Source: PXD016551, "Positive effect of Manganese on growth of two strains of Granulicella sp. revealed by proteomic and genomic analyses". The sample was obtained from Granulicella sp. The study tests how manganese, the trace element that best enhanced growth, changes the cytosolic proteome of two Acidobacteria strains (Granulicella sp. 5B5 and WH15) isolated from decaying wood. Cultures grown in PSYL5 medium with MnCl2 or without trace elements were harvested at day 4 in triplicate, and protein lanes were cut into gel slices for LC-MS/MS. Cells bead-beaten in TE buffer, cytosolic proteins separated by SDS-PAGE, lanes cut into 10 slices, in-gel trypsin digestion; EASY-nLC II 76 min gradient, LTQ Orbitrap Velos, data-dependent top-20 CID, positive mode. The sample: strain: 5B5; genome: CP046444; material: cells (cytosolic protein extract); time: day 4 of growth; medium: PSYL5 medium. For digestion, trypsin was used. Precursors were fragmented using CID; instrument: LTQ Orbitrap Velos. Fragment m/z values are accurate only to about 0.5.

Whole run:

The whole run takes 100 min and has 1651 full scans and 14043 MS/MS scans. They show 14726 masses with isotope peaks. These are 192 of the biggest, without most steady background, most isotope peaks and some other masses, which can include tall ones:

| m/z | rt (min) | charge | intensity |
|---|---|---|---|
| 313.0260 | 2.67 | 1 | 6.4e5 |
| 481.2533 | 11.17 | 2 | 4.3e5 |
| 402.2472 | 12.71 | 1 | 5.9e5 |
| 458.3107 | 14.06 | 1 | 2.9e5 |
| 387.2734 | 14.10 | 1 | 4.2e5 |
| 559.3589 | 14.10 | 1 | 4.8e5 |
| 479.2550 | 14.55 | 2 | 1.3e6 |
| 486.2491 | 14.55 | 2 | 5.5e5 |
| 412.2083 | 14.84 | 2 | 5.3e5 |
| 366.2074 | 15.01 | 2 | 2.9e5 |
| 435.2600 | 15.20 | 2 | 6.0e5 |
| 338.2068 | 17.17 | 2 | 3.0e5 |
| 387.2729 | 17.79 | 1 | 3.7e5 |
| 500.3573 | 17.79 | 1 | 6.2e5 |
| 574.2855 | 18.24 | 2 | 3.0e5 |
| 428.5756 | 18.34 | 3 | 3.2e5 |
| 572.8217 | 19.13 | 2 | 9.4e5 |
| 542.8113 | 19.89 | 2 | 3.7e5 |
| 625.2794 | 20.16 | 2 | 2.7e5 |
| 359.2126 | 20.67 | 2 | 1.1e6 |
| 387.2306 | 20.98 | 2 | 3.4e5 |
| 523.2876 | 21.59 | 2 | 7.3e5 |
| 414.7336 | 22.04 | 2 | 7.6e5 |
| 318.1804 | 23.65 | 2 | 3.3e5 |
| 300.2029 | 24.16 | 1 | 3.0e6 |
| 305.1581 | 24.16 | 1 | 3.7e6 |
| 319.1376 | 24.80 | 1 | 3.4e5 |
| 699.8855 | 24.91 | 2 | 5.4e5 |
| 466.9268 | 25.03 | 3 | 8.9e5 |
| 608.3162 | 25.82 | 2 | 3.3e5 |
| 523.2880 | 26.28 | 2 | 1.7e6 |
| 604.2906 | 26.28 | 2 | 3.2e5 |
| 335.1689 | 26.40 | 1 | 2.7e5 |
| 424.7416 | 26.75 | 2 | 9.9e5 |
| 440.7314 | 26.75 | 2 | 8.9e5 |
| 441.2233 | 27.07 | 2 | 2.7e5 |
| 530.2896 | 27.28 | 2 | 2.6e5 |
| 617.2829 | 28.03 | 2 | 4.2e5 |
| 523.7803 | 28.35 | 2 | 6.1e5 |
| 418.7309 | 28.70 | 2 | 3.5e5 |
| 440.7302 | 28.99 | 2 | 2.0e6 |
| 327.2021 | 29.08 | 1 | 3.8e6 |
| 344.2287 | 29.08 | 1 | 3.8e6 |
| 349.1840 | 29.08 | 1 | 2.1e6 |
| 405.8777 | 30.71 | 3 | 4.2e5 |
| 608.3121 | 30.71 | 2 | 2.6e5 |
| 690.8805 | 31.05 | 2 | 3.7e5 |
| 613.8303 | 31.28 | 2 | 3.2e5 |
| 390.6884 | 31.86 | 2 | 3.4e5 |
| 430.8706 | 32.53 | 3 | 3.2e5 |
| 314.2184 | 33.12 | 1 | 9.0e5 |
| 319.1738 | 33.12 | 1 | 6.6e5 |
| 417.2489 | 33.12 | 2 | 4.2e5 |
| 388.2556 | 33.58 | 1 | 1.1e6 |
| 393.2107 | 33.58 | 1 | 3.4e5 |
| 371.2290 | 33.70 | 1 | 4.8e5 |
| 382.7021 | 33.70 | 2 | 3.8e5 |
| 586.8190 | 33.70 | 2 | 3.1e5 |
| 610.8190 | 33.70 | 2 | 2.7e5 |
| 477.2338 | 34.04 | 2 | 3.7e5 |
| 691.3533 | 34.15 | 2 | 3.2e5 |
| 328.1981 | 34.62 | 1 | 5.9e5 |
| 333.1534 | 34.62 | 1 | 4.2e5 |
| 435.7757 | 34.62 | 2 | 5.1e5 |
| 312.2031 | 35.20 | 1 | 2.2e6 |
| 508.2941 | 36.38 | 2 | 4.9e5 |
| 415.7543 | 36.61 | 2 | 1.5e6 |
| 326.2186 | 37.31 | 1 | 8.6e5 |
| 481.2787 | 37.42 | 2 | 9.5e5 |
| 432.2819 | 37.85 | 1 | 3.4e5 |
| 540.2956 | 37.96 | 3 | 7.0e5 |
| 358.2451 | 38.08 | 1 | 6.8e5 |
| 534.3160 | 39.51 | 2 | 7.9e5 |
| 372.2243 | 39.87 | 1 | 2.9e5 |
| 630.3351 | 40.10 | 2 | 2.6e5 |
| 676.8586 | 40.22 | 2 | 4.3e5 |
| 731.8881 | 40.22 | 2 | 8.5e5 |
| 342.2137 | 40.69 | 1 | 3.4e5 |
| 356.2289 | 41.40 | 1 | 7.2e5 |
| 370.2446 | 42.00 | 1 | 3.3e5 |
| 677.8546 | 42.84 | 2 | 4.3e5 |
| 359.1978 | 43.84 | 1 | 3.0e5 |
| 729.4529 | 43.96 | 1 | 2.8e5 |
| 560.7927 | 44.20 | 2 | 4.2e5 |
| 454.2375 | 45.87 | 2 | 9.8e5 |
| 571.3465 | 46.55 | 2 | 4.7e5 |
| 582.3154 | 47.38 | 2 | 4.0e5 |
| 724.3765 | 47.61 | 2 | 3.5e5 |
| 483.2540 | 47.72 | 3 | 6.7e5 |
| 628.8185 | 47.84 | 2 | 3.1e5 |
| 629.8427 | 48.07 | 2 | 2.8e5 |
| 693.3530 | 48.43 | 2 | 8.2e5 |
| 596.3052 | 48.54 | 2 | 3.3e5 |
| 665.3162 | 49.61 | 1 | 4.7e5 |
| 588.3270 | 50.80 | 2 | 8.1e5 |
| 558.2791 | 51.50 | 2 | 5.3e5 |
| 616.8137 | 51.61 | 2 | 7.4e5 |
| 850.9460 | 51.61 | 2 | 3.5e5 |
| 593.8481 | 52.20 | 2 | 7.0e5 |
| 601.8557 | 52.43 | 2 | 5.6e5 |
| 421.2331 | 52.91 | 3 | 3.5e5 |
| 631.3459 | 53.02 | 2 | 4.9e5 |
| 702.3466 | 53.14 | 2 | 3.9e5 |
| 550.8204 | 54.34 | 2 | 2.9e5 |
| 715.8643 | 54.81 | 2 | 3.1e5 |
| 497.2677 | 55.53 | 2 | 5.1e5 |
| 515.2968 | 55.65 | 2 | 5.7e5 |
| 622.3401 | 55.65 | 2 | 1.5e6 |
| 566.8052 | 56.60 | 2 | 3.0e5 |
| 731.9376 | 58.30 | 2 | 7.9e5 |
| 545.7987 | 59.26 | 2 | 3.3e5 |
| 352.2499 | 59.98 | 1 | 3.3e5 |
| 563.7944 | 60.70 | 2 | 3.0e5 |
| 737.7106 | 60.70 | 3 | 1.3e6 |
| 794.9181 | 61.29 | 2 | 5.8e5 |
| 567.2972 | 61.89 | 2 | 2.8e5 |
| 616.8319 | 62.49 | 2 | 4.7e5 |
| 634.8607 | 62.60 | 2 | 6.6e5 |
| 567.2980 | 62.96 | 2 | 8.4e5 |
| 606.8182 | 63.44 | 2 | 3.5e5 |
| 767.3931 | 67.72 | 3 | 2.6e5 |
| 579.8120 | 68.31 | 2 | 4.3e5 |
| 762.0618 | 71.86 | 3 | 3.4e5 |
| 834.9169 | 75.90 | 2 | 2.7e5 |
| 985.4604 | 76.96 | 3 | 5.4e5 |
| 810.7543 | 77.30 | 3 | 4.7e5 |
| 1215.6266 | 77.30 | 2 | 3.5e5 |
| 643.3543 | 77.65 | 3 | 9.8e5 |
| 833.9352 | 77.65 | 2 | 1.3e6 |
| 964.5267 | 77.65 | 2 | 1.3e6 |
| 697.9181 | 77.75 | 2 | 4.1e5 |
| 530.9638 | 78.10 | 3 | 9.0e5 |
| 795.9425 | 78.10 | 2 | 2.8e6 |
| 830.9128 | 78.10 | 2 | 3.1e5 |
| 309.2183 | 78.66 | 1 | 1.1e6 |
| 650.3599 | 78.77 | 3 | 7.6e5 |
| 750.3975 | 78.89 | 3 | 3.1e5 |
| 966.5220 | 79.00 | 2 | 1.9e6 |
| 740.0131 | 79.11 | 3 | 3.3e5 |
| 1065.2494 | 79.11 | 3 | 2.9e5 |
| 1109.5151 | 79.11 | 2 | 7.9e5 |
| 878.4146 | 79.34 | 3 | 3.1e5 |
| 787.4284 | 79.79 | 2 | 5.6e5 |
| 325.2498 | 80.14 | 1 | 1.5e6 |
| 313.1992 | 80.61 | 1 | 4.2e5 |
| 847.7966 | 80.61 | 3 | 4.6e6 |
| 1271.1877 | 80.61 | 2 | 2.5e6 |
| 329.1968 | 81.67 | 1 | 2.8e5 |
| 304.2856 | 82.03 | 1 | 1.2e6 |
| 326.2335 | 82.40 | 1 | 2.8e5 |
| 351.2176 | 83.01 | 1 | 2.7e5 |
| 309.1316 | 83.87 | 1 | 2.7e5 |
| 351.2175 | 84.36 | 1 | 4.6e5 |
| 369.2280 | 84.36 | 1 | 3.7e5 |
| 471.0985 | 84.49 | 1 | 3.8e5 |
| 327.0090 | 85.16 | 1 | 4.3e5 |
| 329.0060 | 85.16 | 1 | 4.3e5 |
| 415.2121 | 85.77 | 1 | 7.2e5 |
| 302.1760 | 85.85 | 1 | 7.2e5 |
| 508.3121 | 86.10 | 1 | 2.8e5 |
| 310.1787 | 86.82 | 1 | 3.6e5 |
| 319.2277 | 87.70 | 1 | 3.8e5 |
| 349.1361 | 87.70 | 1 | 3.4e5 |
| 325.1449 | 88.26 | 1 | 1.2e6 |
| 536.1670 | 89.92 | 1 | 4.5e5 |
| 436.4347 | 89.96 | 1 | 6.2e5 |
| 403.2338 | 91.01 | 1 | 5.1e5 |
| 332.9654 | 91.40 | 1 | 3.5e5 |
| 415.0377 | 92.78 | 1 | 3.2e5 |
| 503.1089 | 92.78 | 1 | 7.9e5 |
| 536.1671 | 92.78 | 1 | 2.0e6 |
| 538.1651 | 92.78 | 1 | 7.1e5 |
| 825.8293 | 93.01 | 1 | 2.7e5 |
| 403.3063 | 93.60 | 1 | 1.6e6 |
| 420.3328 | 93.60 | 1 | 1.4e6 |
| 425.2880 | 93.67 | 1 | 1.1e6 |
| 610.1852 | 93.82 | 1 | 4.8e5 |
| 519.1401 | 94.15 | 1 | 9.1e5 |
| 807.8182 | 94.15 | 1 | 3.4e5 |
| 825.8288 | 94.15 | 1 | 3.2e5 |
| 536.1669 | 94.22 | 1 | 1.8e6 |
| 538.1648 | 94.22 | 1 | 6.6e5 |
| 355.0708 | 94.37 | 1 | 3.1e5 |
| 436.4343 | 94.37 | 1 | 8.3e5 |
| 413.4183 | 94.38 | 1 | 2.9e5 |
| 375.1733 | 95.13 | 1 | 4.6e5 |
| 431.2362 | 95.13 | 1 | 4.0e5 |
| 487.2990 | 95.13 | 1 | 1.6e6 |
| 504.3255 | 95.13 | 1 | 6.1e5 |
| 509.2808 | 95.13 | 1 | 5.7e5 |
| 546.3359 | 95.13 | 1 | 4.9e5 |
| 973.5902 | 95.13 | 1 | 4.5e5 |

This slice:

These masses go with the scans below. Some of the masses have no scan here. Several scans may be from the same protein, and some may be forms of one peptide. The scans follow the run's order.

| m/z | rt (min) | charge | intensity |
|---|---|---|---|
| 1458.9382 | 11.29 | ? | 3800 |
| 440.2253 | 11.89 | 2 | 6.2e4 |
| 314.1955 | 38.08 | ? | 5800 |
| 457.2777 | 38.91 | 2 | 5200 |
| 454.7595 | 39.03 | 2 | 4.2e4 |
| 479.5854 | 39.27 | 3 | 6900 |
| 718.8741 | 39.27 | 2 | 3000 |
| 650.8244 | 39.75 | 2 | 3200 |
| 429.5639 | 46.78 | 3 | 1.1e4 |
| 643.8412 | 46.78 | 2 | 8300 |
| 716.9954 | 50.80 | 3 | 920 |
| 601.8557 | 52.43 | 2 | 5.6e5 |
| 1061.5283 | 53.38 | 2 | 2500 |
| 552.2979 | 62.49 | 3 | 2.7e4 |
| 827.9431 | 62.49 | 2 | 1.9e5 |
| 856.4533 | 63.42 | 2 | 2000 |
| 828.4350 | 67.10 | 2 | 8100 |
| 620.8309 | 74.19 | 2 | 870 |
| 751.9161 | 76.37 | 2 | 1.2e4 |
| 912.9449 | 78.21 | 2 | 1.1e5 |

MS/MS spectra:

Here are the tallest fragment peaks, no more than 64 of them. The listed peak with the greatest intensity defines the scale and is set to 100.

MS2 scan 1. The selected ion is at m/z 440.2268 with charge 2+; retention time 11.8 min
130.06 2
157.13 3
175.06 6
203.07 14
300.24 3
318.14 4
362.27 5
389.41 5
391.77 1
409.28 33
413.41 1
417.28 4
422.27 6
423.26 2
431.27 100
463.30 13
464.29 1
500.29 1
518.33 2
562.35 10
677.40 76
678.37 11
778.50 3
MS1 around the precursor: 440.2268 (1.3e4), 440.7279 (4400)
Peak labels: 130.06 [y(1)-NH3], 175.06 [a(2)], 203.07 [b(2)], 300.24 [b(3)-H2O], 318.14 [b(3)], 362.27 [y(4)], 417.28 [b(4)], 431.27 [precursor-H2O 2+], 463.30 [y(5)], 464.29 [y(5) isotope], 500.29 [b(5)-H2O], 518.33 [b(5)], 562.35 [y(6)], 677.40 [y(7)], 678.37 [y(7) isotope], 778.50 [y(8)]
Sequence: TTDVTGSAK
Confidence: 99%
Also possible: n/a

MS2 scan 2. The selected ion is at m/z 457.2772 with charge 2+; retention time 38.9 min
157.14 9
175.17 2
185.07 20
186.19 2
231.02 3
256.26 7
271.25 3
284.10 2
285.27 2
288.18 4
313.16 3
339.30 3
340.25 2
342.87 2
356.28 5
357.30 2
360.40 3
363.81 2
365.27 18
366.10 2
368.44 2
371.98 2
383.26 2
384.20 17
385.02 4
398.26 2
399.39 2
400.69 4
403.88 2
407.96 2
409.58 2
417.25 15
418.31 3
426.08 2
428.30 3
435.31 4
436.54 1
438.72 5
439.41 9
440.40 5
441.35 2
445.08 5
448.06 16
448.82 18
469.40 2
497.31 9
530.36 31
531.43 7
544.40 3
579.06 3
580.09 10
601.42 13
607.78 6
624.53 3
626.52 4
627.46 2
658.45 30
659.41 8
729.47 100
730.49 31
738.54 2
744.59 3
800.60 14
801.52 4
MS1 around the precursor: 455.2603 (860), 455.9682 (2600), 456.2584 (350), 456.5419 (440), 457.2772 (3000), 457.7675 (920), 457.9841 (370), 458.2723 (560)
Peak labels: 157.14 [a(2) or y(1)-H2O], 175.17 [y(1)], 185.07 [b(2)], 256.26 [b(3)], 271.25 [y(2)-NH3], 285.27 [a(4)], 288.18 [y(2)], 313.16 [b(4)], 365.27 [y(7) 2+], 384.20 [b(5)], 385.02 [b(5) isotope], 417.25 [y(3)], 418.31 [y(3) isotope], 448.06 [precursor-H2O 2+], 497.31 [b(6)], 530.36 [y(4)], 531.43 [y(4) isotope], 601.42 [y(5)], 626.52 [b(7)], 627.46 [b(7) isotope], 658.45 [y(6)], 659.41 [y(6) isotope], 729.47 [y(7)], 730.49 [y(7) isotope], 800.60 [y(8)], 801.52 [y(8) isotope]
Sequence: LAAGAIELR
Confidence: 99%
Also possible: n/a

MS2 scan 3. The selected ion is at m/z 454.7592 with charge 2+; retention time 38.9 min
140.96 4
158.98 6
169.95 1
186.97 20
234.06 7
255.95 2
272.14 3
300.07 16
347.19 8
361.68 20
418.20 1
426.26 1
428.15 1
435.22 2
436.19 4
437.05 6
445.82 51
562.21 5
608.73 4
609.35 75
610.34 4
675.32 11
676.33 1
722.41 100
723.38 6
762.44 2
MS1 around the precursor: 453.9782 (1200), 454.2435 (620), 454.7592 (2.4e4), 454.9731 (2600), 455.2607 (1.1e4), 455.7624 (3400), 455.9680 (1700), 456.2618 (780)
Peak labels: 158.98 [a(2)], 186.97 [b(2)], 234.06 [y(2)], 272.14 [a(3)], 300.07 [b(3)], 347.19 [y(3)], 361.68 [y(6) 2+], 435.22 [a(4)], 445.82 [precursor-H2O 2+], 562.21 [b(5)], 609.35 [y(5)], 610.34 [y(5) isotope], 675.32 [b(6)], 676.33 [b(6) isotope], 722.41 [y(6)], 723.38 [y(6) isotope], 762.44 [b(7)]
Sequence: GEIYVLSK
Confidence: 99%
Also possible: n/a

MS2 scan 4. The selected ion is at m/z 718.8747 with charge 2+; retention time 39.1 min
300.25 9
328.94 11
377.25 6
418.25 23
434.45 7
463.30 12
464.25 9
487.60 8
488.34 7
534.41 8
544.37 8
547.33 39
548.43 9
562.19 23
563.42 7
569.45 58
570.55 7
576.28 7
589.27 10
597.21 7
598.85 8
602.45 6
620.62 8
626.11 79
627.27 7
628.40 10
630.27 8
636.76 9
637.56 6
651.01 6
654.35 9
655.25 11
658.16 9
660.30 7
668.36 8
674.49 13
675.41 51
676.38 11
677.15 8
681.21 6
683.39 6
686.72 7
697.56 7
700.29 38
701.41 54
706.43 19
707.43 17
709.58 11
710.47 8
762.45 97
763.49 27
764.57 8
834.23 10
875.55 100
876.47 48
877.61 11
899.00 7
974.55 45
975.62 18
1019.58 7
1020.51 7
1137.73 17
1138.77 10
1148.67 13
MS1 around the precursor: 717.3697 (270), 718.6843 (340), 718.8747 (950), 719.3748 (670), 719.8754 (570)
Relative to scan 3, the neutral mass is about 528.23 Da heavier. Recurring here: that scan's b(3). Shifted by that mass, divided by the ion's charge: that scan's y(2) to 762.45 (y(7) here), y(3) to 875.55 (y(8) here), y(5) to 1137.73 (y(10) here), y(6) 2+ to 626.11 (y(11) 2+ here).
Peak labels: 300.25 [b(3)], 418.25 [y(4)], 463.30 [b(4)], 534.41 [a(5)], 544.37 [b(5)-H2O], 547.33 [y(5)], 548.43 [y(5) isotope], 569.45 [y(10) 2+], 626.11 [y(11) 2+], 675.41 [y(6)], 676.38 [y(6) isotope], 762.45 [y(7)], 763.49 [y(7) isotope], 875.55 [y(8)], 876.47 [y(8) isotope], 974.55 [y(9)], 975.62 [y(9) isotope], 1019.58 [b(9)], 1137.73 [y(10)], 1138.77 [y(10) isotope], 1148.67 [b(10)]
Sequence: GEIYVLSKEEGGR
Confidence: 99%
Also possible: n/a

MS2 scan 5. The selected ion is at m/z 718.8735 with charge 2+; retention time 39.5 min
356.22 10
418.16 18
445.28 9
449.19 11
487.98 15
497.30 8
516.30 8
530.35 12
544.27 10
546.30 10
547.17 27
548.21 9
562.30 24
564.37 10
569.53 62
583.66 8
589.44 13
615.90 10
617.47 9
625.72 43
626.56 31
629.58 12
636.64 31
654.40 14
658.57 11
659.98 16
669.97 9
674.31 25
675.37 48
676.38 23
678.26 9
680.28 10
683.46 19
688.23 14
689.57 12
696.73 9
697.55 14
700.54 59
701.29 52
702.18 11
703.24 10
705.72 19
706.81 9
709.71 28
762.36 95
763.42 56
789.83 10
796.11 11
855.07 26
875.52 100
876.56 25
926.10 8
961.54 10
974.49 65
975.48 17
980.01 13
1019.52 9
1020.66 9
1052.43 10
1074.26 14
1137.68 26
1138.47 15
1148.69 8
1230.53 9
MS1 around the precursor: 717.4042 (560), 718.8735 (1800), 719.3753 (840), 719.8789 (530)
The same precursor as scan 4 and at about the same time. Shared peaks include scan 4's y(5), y(6), y(7), y(8), y(9), y(10), y(10) 2+ and y(11) 2+.
Peak labels: 418.16 [y(4)], 445.28 [b(4)-H2O], 487.98 [y(9) 2+], 544.27 [b(5)-H2O], 547.17 [y(5)], 548.21 [y(5) isotope], 562.30 [b(5)], 569.53 [y(10) 2+], 625.72 [y(11) 2+], 675.37 [y(6)], 676.38 [y(6) isotope], 709.71 [precursor-H2O 2+], 762.36 [y(7)], 763.42 [y(7) isotope], 875.52 [y(8)], 876.56 [y(8) isotope], 974.49 [y(9)], 975.48 [y(9) isotope], 1019.52 [b(9)], 1137.68 [y(10)], 1148.69 [b(10)]
Sequence: GEIYVLSKEEGGR
Confidence: 99%
Also possible: n/a

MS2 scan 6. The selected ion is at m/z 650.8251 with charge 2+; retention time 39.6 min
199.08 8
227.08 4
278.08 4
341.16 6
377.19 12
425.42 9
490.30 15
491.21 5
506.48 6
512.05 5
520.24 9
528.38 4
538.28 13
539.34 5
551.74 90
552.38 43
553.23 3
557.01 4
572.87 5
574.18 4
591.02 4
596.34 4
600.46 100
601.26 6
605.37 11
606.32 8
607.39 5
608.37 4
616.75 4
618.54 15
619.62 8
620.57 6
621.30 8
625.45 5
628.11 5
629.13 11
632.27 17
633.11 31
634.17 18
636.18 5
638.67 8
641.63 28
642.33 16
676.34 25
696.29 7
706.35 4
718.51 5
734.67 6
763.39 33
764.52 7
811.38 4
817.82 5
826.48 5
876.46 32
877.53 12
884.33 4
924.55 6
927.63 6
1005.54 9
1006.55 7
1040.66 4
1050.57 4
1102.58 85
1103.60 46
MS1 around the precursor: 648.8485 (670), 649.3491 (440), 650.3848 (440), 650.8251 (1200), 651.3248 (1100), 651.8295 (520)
Peak labels: 199.08 [b(2)], 377.19 [y(3)], 425.42 [b(4)], 490.30 [y(4)], 491.21 [y(4) isotope], 520.24 [b(5)-H2O], 538.28 [b(5)], 539.34 [b(5) isotope], 551.74 [y(10) 2+], 600.46 [y(11) 2+], 605.37 [y(5)], 625.45 [b(6)], 641.63 [precursor-H2O 2+], 676.34 [y(6)], 696.29 [b(7)], 763.39 [y(7)], 764.52 [y(7) isotope], 811.38 [b(8)], 876.46 [y(8)], 877.53 [y(8) isotope], 924.55 [b(9)], 1005.54 [y(9)], 1006.55 [y(9) isotope], 1102.58 [y(10)], 1103.60 [y(10) isotope]
Sequence: TPPELSADISDR
Confidence: 99%
Also possible: n/a

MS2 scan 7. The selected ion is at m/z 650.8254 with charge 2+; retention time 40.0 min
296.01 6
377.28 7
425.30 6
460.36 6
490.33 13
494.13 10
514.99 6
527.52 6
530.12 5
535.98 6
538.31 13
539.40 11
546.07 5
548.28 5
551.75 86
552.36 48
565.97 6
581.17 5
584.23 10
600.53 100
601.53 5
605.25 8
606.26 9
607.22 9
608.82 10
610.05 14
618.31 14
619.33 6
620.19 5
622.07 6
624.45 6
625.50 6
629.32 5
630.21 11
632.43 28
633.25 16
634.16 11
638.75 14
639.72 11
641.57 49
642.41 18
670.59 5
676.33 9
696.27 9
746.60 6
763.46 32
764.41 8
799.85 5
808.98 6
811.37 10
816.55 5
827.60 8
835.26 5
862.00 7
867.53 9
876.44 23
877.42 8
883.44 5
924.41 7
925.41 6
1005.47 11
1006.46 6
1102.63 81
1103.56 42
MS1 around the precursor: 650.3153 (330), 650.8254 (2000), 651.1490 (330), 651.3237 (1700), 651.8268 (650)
Same precursor as scan 6 and at about the same time. The peaks in common include that scan's y(5), y(6), y(7), y(8), y(9), y(10), y(10) 2+ and y(11) 2+.
Peak labels: 377.28 [y(3)], 425.30 [b(4)], 490.33 [y(4)], 538.31 [b(5)], 551.75 [y(10) 2+], 600.53 [y(11) 2+], 605.25 [y(5)], 641.57 [precursor-H2O 2+], 676.33 [y(6)], 696.27 [b(7)], 763.46 [y(7)], 764.41 [y(7) isotope], 811.37 [b(8)], 876.44 [y(8)], 877.42 [y(8) isotope], 924.41 [b(9)], 1005.47 [y(9)], 1006.46 [y(9) isotope], 1102.63 [y(10)], 1103.56 [y(10) isotope]
Sequence: TPPELSADISDR
Confidence: 99%
Also possible: n/a

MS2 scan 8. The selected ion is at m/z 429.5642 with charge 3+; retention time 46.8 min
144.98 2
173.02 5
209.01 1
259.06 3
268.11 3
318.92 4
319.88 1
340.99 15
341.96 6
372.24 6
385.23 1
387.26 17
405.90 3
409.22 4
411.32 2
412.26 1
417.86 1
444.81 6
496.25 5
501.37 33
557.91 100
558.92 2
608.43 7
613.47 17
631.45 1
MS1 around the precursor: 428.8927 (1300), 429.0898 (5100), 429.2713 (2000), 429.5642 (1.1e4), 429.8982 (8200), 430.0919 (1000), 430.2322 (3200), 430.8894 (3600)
Peak labels: 173.02 [b(2)], 268.11 [b(3)-H2O], 387.26 [y(7) 2+], 444.81 [y(8) 2+], 496.25 [b(5)-H2O], 501.37 [y(9) 2+], 557.91 [y(10) 2+], 608.43 [y(11) 2+]
Sequence: ATILDAHDGFVK
Confidence: 90%
Also possible: n/a

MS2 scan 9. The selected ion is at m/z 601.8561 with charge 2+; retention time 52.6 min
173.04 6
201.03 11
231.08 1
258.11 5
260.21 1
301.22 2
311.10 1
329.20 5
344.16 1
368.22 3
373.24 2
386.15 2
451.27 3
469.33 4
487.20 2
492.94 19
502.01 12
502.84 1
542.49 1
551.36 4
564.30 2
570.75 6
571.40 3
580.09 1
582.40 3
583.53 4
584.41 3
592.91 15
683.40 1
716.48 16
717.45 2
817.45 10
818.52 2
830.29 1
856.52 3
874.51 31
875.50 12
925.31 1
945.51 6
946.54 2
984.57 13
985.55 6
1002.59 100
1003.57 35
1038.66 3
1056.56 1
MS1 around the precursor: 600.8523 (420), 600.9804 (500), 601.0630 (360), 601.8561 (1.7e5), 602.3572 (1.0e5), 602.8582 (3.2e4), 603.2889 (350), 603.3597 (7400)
Peak labels: 173.04 [a(2)], 201.03 [b(2)], 258.11 [b(3)], 260.21 [y(2)], 301.22 [a(4)], 329.20 [b(4)], 368.22 [b(5)-H2O], 373.24 [y(3)], 386.15 [b(5)], 469.33 [b(6)-H2O], 487.20 [b(6)], 492.94 [y(10)-H2O 2+], 502.01 [y(10) 2+], 551.36 [y(11) 2+], 582.40 [b(7)-H2O], 592.91 [precursor-H2O 2+], 716.48 [y(6)], 717.45 [y(6) isotope], 817.45 [y(7)], 818.52 [y(7) isotope], 856.52 [y(8)-H2O], 874.51 [y(8)], 875.50 [y(8) isotope], 945.51 [y(9)], 946.54 [y(9) isotope], 984.57 [y(10)-H2O], 1002.59 [y(10)], 1003.57 [y(10) isotope], 1038.66 [b(11)-H2O], 1056.56 [b(11)]
Sequence: TVGAGTISE[+14.0157]IIK
Confidence: 85%
Also possible: n/a

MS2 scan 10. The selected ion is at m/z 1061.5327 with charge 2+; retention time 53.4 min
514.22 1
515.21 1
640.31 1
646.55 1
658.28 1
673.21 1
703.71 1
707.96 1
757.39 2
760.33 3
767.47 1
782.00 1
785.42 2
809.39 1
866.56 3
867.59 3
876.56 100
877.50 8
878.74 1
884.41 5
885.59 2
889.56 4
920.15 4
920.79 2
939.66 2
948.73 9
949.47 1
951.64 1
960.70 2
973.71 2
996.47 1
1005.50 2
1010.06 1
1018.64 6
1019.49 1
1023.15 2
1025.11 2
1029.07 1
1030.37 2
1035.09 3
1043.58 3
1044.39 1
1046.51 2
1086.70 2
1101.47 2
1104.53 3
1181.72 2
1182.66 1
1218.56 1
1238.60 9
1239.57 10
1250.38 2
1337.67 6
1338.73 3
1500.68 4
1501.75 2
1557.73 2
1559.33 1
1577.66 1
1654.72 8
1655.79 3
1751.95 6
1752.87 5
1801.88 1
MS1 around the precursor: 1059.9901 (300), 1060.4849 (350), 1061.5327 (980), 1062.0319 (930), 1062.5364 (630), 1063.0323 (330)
Peak labels: 760.33 [y(7)], 866.56 [b(9)-H2O], 876.56 [y(16) 2+], 884.41 [b(9)], 885.59 [b(9) isotope], 889.56 [y(8)], 920.15 [y(17) 2+], 939.66 [y(18)-H2O 2+], 948.73 [y(18) 2+], 1018.64 [y(9)], 1019.49 [y(9) isotope], 1086.70 [b(11)-H2O], 1104.53 [b(11)], 1181.72 [y(10)], 1182.66 [y(10) isotope], 1238.60 [y(11)], 1337.67 [y(12)], 1338.73 [y(12) isotope], 1500.68 [y(13)], 1501.75 [y(13) isotope], 1654.72 [y(15)], 1655.79 [y(15) isotope], 1751.95 [y(16)], 1752.87 [y(16) isotope]
Sequence: LIGSPPGYVGYEEGGQLTER
Confidence: 99%
Also possible: n/a

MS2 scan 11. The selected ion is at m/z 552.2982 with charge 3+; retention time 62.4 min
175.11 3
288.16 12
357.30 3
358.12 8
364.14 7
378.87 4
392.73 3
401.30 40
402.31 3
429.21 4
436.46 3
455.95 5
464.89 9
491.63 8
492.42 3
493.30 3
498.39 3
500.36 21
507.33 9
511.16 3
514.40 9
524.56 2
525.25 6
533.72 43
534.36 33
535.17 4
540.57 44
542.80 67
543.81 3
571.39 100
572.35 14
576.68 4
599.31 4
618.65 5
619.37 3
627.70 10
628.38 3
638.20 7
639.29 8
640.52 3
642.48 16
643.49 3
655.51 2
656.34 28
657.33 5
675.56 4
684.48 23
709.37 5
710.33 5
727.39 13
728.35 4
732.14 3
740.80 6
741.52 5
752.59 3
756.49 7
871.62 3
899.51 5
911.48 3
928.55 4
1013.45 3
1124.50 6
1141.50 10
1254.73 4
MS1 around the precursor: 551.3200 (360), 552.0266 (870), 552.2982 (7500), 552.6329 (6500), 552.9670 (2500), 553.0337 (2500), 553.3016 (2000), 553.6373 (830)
Peak labels: 175.11 [y(1)], 288.16 [y(2)], 357.30 [b(3)], 378.87 [y(7) 2+], 392.73 [b(8) 2+], 401.30 [y(3)], 402.31 [y(3) isotope], 436.46 [y(8) 2+], 464.89 [y(9) 2+], 491.63 [y(10)-H2O 2+ or y(10)-NH3 2+], 498.39 [b(10)-H2O 2+], 500.36 [y(10) 2+], 507.33 [b(10) 2+], 514.40 [y(4)], 525.25 [b(5)-H2O], 533.72 [b(11)-H2O 2+], 542.80 [b(11) 2+], 571.39 [y(5)], 572.35 [y(5) isotope], 627.70 [b(13) 2+], 639.29 [b(6)-NH3], 642.48 [y(6)], 643.49 [y(6) isotope], 656.34 [b(6)], 657.33 [b(6) isotope], 684.48 [b(14) 2+], 709.37 [b(7)-H2O], 727.39 [b(7)], 728.35 [b(7) isotope], 756.49 [y(7)], 871.62 [y(8)], 899.51 [b(9)], 911.48 [y(9)-NH3], 928.55 [y(9)], 1013.45 [b(10)], 1124.50 [b(12)-NH3], 1141.50 [b(12)], 1254.73 [b(13)]
Sequence: QLDEGLAGDNAGLLLR
Confidence: 99%
Also possible: n/a

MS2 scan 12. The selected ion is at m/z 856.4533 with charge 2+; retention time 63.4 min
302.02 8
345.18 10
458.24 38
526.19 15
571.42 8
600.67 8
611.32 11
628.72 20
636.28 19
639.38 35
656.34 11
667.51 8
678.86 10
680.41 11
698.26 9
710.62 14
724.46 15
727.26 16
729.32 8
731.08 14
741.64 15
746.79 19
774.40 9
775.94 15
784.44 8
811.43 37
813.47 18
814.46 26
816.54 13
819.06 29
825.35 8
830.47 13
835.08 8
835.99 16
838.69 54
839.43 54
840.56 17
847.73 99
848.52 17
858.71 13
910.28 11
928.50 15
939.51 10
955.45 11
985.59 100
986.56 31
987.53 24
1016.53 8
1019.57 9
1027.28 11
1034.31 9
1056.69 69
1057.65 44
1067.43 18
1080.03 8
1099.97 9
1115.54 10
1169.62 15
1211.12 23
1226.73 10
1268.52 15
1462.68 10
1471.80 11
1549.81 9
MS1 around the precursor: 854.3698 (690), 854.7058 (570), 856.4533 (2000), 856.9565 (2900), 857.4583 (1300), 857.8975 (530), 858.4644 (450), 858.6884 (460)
Relative to scan 11, the neutral mass is about 57.02 Da heavier. Recurring here: that scan's b(6) and b(7). Shifted by that mass: that scan's y(2) to 345.18 (y(3) here), y(3) to 458.24 (y(4) here), y(4) to 571.42 (y(5) here), y(7) to 813.47 (y(8) here), y(8) to 928.50 (y(9) here).
Peak labels: 345.18 [y(3)], 458.24 [y(4)], 526.19 [b(5)-NH3], 571.42 [y(5)], 611.32 [y(6)-NH3], 639.38 [b(6)-NH3], 656.34 [b(6)], 727.26 [b(7)], 784.44 [b(8)], 813.47 [y(8)], 819.06 [b(16) 2+], 847.73 [precursor-H2O 2+], 928.50 [y(9)], 985.59 [y(10)], 986.56 [y(10) isotope], 1056.69 [y(11)], 1057.65 [y(11) isotope], 1067.43 [b(11)-NH3], 1169.62 [y(12)], 1226.73 [y(13)], 1462.68 [b(15)-H2O]
Sequence: QLDEGLAGDNAGLLLRG
Confidence: 99%
Also possible: n/a

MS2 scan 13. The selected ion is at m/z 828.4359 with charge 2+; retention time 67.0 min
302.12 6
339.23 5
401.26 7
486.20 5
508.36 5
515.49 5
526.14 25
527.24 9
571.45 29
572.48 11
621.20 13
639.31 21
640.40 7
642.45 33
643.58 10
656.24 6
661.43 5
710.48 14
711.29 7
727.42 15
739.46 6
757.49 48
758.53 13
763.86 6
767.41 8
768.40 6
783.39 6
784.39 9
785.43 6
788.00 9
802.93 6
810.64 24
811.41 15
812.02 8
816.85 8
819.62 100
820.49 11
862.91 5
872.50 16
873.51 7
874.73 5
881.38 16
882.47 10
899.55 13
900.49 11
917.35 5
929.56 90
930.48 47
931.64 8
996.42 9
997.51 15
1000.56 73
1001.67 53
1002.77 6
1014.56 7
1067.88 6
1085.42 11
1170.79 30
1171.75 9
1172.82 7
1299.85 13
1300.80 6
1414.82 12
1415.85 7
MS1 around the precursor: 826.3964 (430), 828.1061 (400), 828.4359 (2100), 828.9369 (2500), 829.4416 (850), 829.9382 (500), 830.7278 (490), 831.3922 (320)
Against scan 11, the neutral mass is about 0.98 Da heavier. Recurring here: that scan's b(6), b(7), b(9), y(3), y(5) and y(6).
Peak labels: 339.23 [b(3)-H2O], 401.26 [y(3)], 486.20 [b(4)], 526.14 [b(5)-NH3], 527.24 [b(5)-NH3 isotope], 571.45 [y(5)], 572.48 [y(5) isotope], 639.31 [b(6)-NH3], 640.40 [b(6)-NH3 isotope], 642.45 [y(6)], 643.58 [y(6) isotope], 656.24 [b(6)], 710.48 [b(7)-NH3], 711.29 [b(7)-NH3 isotope], 727.42 [b(7)], 739.46 [y(7)-H2O], 757.49 [y(7)], 758.53 [y(7) isotope], 767.41 [b(8)-NH3], 784.39 [b(8)], 819.62 [precursor-H2O 2+], 872.50 [y(8)], 873.51 [y(8) isotope], 881.38 [b(9)-H2O], 899.55 [b(9)], 929.56 [y(9)], 930.48 [y(9) isotope], 996.42 [b(10)-H2O], 997.51 [b(10)-NH3], 1000.56 [y(10)], 1001.67 [y(10) isotope], 1014.56 [b(10)], 1085.42 [b(11)], 1170.79 [y(12)], 1171.75 [y(12) isotope], 1299.85 [y(13)], 1300.80 [y(13) isotope], 1414.82 [y(14)], 1415.85 [y(14) isotope]
Sequence: QLDEGLAGDN[+0.9840]AGLLLR
Confidence: 99%
Also possible: n/a

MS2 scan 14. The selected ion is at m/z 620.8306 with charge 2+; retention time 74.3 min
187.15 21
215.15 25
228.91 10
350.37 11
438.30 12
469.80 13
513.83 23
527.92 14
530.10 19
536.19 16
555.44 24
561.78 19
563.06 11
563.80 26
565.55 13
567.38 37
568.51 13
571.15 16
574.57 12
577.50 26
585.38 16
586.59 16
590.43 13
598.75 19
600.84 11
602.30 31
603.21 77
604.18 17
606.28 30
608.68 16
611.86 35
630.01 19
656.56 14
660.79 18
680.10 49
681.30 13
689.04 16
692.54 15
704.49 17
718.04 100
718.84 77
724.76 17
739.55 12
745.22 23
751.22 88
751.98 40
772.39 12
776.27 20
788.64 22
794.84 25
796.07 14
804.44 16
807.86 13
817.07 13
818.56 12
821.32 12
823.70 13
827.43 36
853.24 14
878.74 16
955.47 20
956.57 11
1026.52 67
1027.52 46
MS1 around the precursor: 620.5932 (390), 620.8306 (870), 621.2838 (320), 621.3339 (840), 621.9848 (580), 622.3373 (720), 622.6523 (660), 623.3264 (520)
Peak labels: 187.15 [a(2)], 215.15 [b(2)], 513.83 [y(9) 2+], 567.38 [y(5)], 568.51 [y(5) isotope], 611.86 [precursor-H2O 2+], 804.44 [b(7)-NH3], 827.43 [y(7)], 955.47 [y(8)], 956.57 [y(8) isotope], 1026.52 [y(9)], 1027.52 [y(9) isotope]
Sequence: TLAQFLFGSEK
Confidence: 99%
Also possible: n/a

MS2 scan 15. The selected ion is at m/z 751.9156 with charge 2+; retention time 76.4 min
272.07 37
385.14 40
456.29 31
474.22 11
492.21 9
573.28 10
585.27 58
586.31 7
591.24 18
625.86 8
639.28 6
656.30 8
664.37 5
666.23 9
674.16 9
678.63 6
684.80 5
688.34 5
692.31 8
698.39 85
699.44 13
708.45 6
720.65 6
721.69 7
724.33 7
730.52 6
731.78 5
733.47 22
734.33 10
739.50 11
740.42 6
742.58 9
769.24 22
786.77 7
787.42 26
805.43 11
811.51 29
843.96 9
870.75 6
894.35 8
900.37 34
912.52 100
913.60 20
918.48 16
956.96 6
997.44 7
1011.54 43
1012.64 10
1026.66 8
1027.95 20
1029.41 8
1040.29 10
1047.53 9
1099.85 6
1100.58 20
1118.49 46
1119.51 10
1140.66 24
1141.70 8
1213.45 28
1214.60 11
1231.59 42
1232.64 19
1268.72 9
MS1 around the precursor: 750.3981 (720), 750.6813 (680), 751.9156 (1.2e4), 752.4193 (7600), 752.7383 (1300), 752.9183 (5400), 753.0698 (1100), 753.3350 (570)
Peak labels: 272.07 [y(2)], 385.14 [y(3)], 456.29 [y(4)], 474.22 [b(5)-H2O], 492.21 [b(5)], 573.28 [b(6)-H2O], 585.27 [y(5)], 586.31 [y(5) isotope], 591.24 [b(6)], 625.86 [y(12)-H2O 2+], 664.37 [a(7)], 692.31 [b(7)], 698.39 [y(6)], 699.44 [y(6) isotope], 708.45 [y(13) 2+], 787.42 [b(8)-H2O], 805.43 [b(8)], 811.51 [y(7)], 900.37 [b(9)-H2O], 912.52 [y(8)], 913.60 [y(8) isotope], 918.48 [b(9)], 1011.54 [y(9)], 1012.64 [y(9) isotope], 1029.41 [b(10)-H2O], 1047.53 [b(10)], 1100.58 [b(11)-H2O], 1118.49 [b(11)], 1119.51 [b(11) isotope], 1140.66 [y(10)], 1141.70 [y(10) isotope], 1231.59 [b(12)], 1232.64 [b(12) isotope], 1268.72 [y(12)]
Sequence: SFGAEVTIIEALPR
Confidence: 99%
Also possible: n/a

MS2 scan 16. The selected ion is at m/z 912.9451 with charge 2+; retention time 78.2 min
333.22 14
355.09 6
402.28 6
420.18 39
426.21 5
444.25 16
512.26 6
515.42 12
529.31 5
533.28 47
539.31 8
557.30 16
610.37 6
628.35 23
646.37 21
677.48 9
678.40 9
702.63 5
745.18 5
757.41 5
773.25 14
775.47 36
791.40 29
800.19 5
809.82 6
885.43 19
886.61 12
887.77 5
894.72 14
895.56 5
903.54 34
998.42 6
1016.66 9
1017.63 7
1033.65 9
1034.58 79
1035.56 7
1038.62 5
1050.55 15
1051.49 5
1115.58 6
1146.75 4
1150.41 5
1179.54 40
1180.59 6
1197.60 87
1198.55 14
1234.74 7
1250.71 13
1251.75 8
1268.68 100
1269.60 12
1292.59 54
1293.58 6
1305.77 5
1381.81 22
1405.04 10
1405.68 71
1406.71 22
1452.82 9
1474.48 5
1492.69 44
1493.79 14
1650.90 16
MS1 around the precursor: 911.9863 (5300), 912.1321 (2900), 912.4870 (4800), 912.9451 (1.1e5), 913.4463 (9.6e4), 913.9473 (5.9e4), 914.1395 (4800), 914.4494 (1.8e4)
Peak labels: none
Sequence: unassigned

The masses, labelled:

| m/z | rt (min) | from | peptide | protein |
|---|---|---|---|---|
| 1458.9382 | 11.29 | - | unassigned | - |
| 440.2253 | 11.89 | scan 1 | TTDVTGSAK | tuf |
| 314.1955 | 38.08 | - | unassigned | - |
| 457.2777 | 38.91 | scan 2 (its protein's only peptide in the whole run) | LAAGAIELR | Nuclease (A0A4Q0SZU1) (rests on one peptide) |
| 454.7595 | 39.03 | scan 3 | GEIYVLSK | tuf |
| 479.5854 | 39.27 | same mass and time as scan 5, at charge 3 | GEIYVLSKEEGGR | tuf |
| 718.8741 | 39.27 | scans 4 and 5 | GEIYVLSKEEGGR | tuf |
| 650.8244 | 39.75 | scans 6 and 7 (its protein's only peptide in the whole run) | TPPELSADISDR | mreB (rests on one peptide) |
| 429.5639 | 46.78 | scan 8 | ATILDAHDGFVK | Dihydrolipoyl dehydrogenase (A0A7W8E3A6) |
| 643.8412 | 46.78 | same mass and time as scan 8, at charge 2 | ATILDAHDGFVK | Dihydrolipoyl dehydrogenase (A0A7W8E3A6) |
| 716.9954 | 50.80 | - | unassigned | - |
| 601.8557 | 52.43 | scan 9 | TVGAGTISE[+14.0157]IIK | tuf |
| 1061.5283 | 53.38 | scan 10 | LIGSPPGYVGYEEGGQLTER | ATP-dependent Clp protease ATP-binding subunit ClpA (A0A4Q0SZ66) |
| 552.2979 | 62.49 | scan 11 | QLDEGLAGDNAGLLLR | tuf |
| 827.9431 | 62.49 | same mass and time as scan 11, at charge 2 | QLDEGLAGDNAGLLLR | tuf |
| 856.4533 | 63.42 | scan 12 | QLDEGLAGDNAGLLLRG | tuf |
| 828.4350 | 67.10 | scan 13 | QLDEGLAGDN[+0.9840]AGLLLR | tuf |
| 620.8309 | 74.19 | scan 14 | TLAQFLFGSEK | ATP-dependent Clp protease ATP-binding subunit ClpA (A0A4Q0SZ66) |
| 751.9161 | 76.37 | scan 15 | SFGAEVTIIEALPR | Dihydrolipoyl dehydrogenase (A0A7W8E3A6) |
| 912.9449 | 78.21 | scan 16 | unassigned | - |

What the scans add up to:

- Scans 1, 3, 4, 5, 9, 11, 12 and 13: 6 peptides of Elongation factor Tu (tuf, A0A7W7ZAR6, Granulicella aggregans). These scans cover residues 266-282, 308-320, 336-344 and 384-395 of its 395 residues.
- Scans 8 and 15: 2 peptides of Dihydrolipoyl dehydrogenase (HDF16_001941, A0A7W8E3A6, Granulicella aggregans). These scans cover residues 201-214 and 394-405 of its 473 residues.
- Scans 10 and 14: 2 peptides of ATP-dependent Clp protease ATP-binding subunit ClpA (GRAN_2579, A0A4Q0SZ66, Granulicella sibirica). These scans cover residues 556-566 and 585-604 of its 823 residues.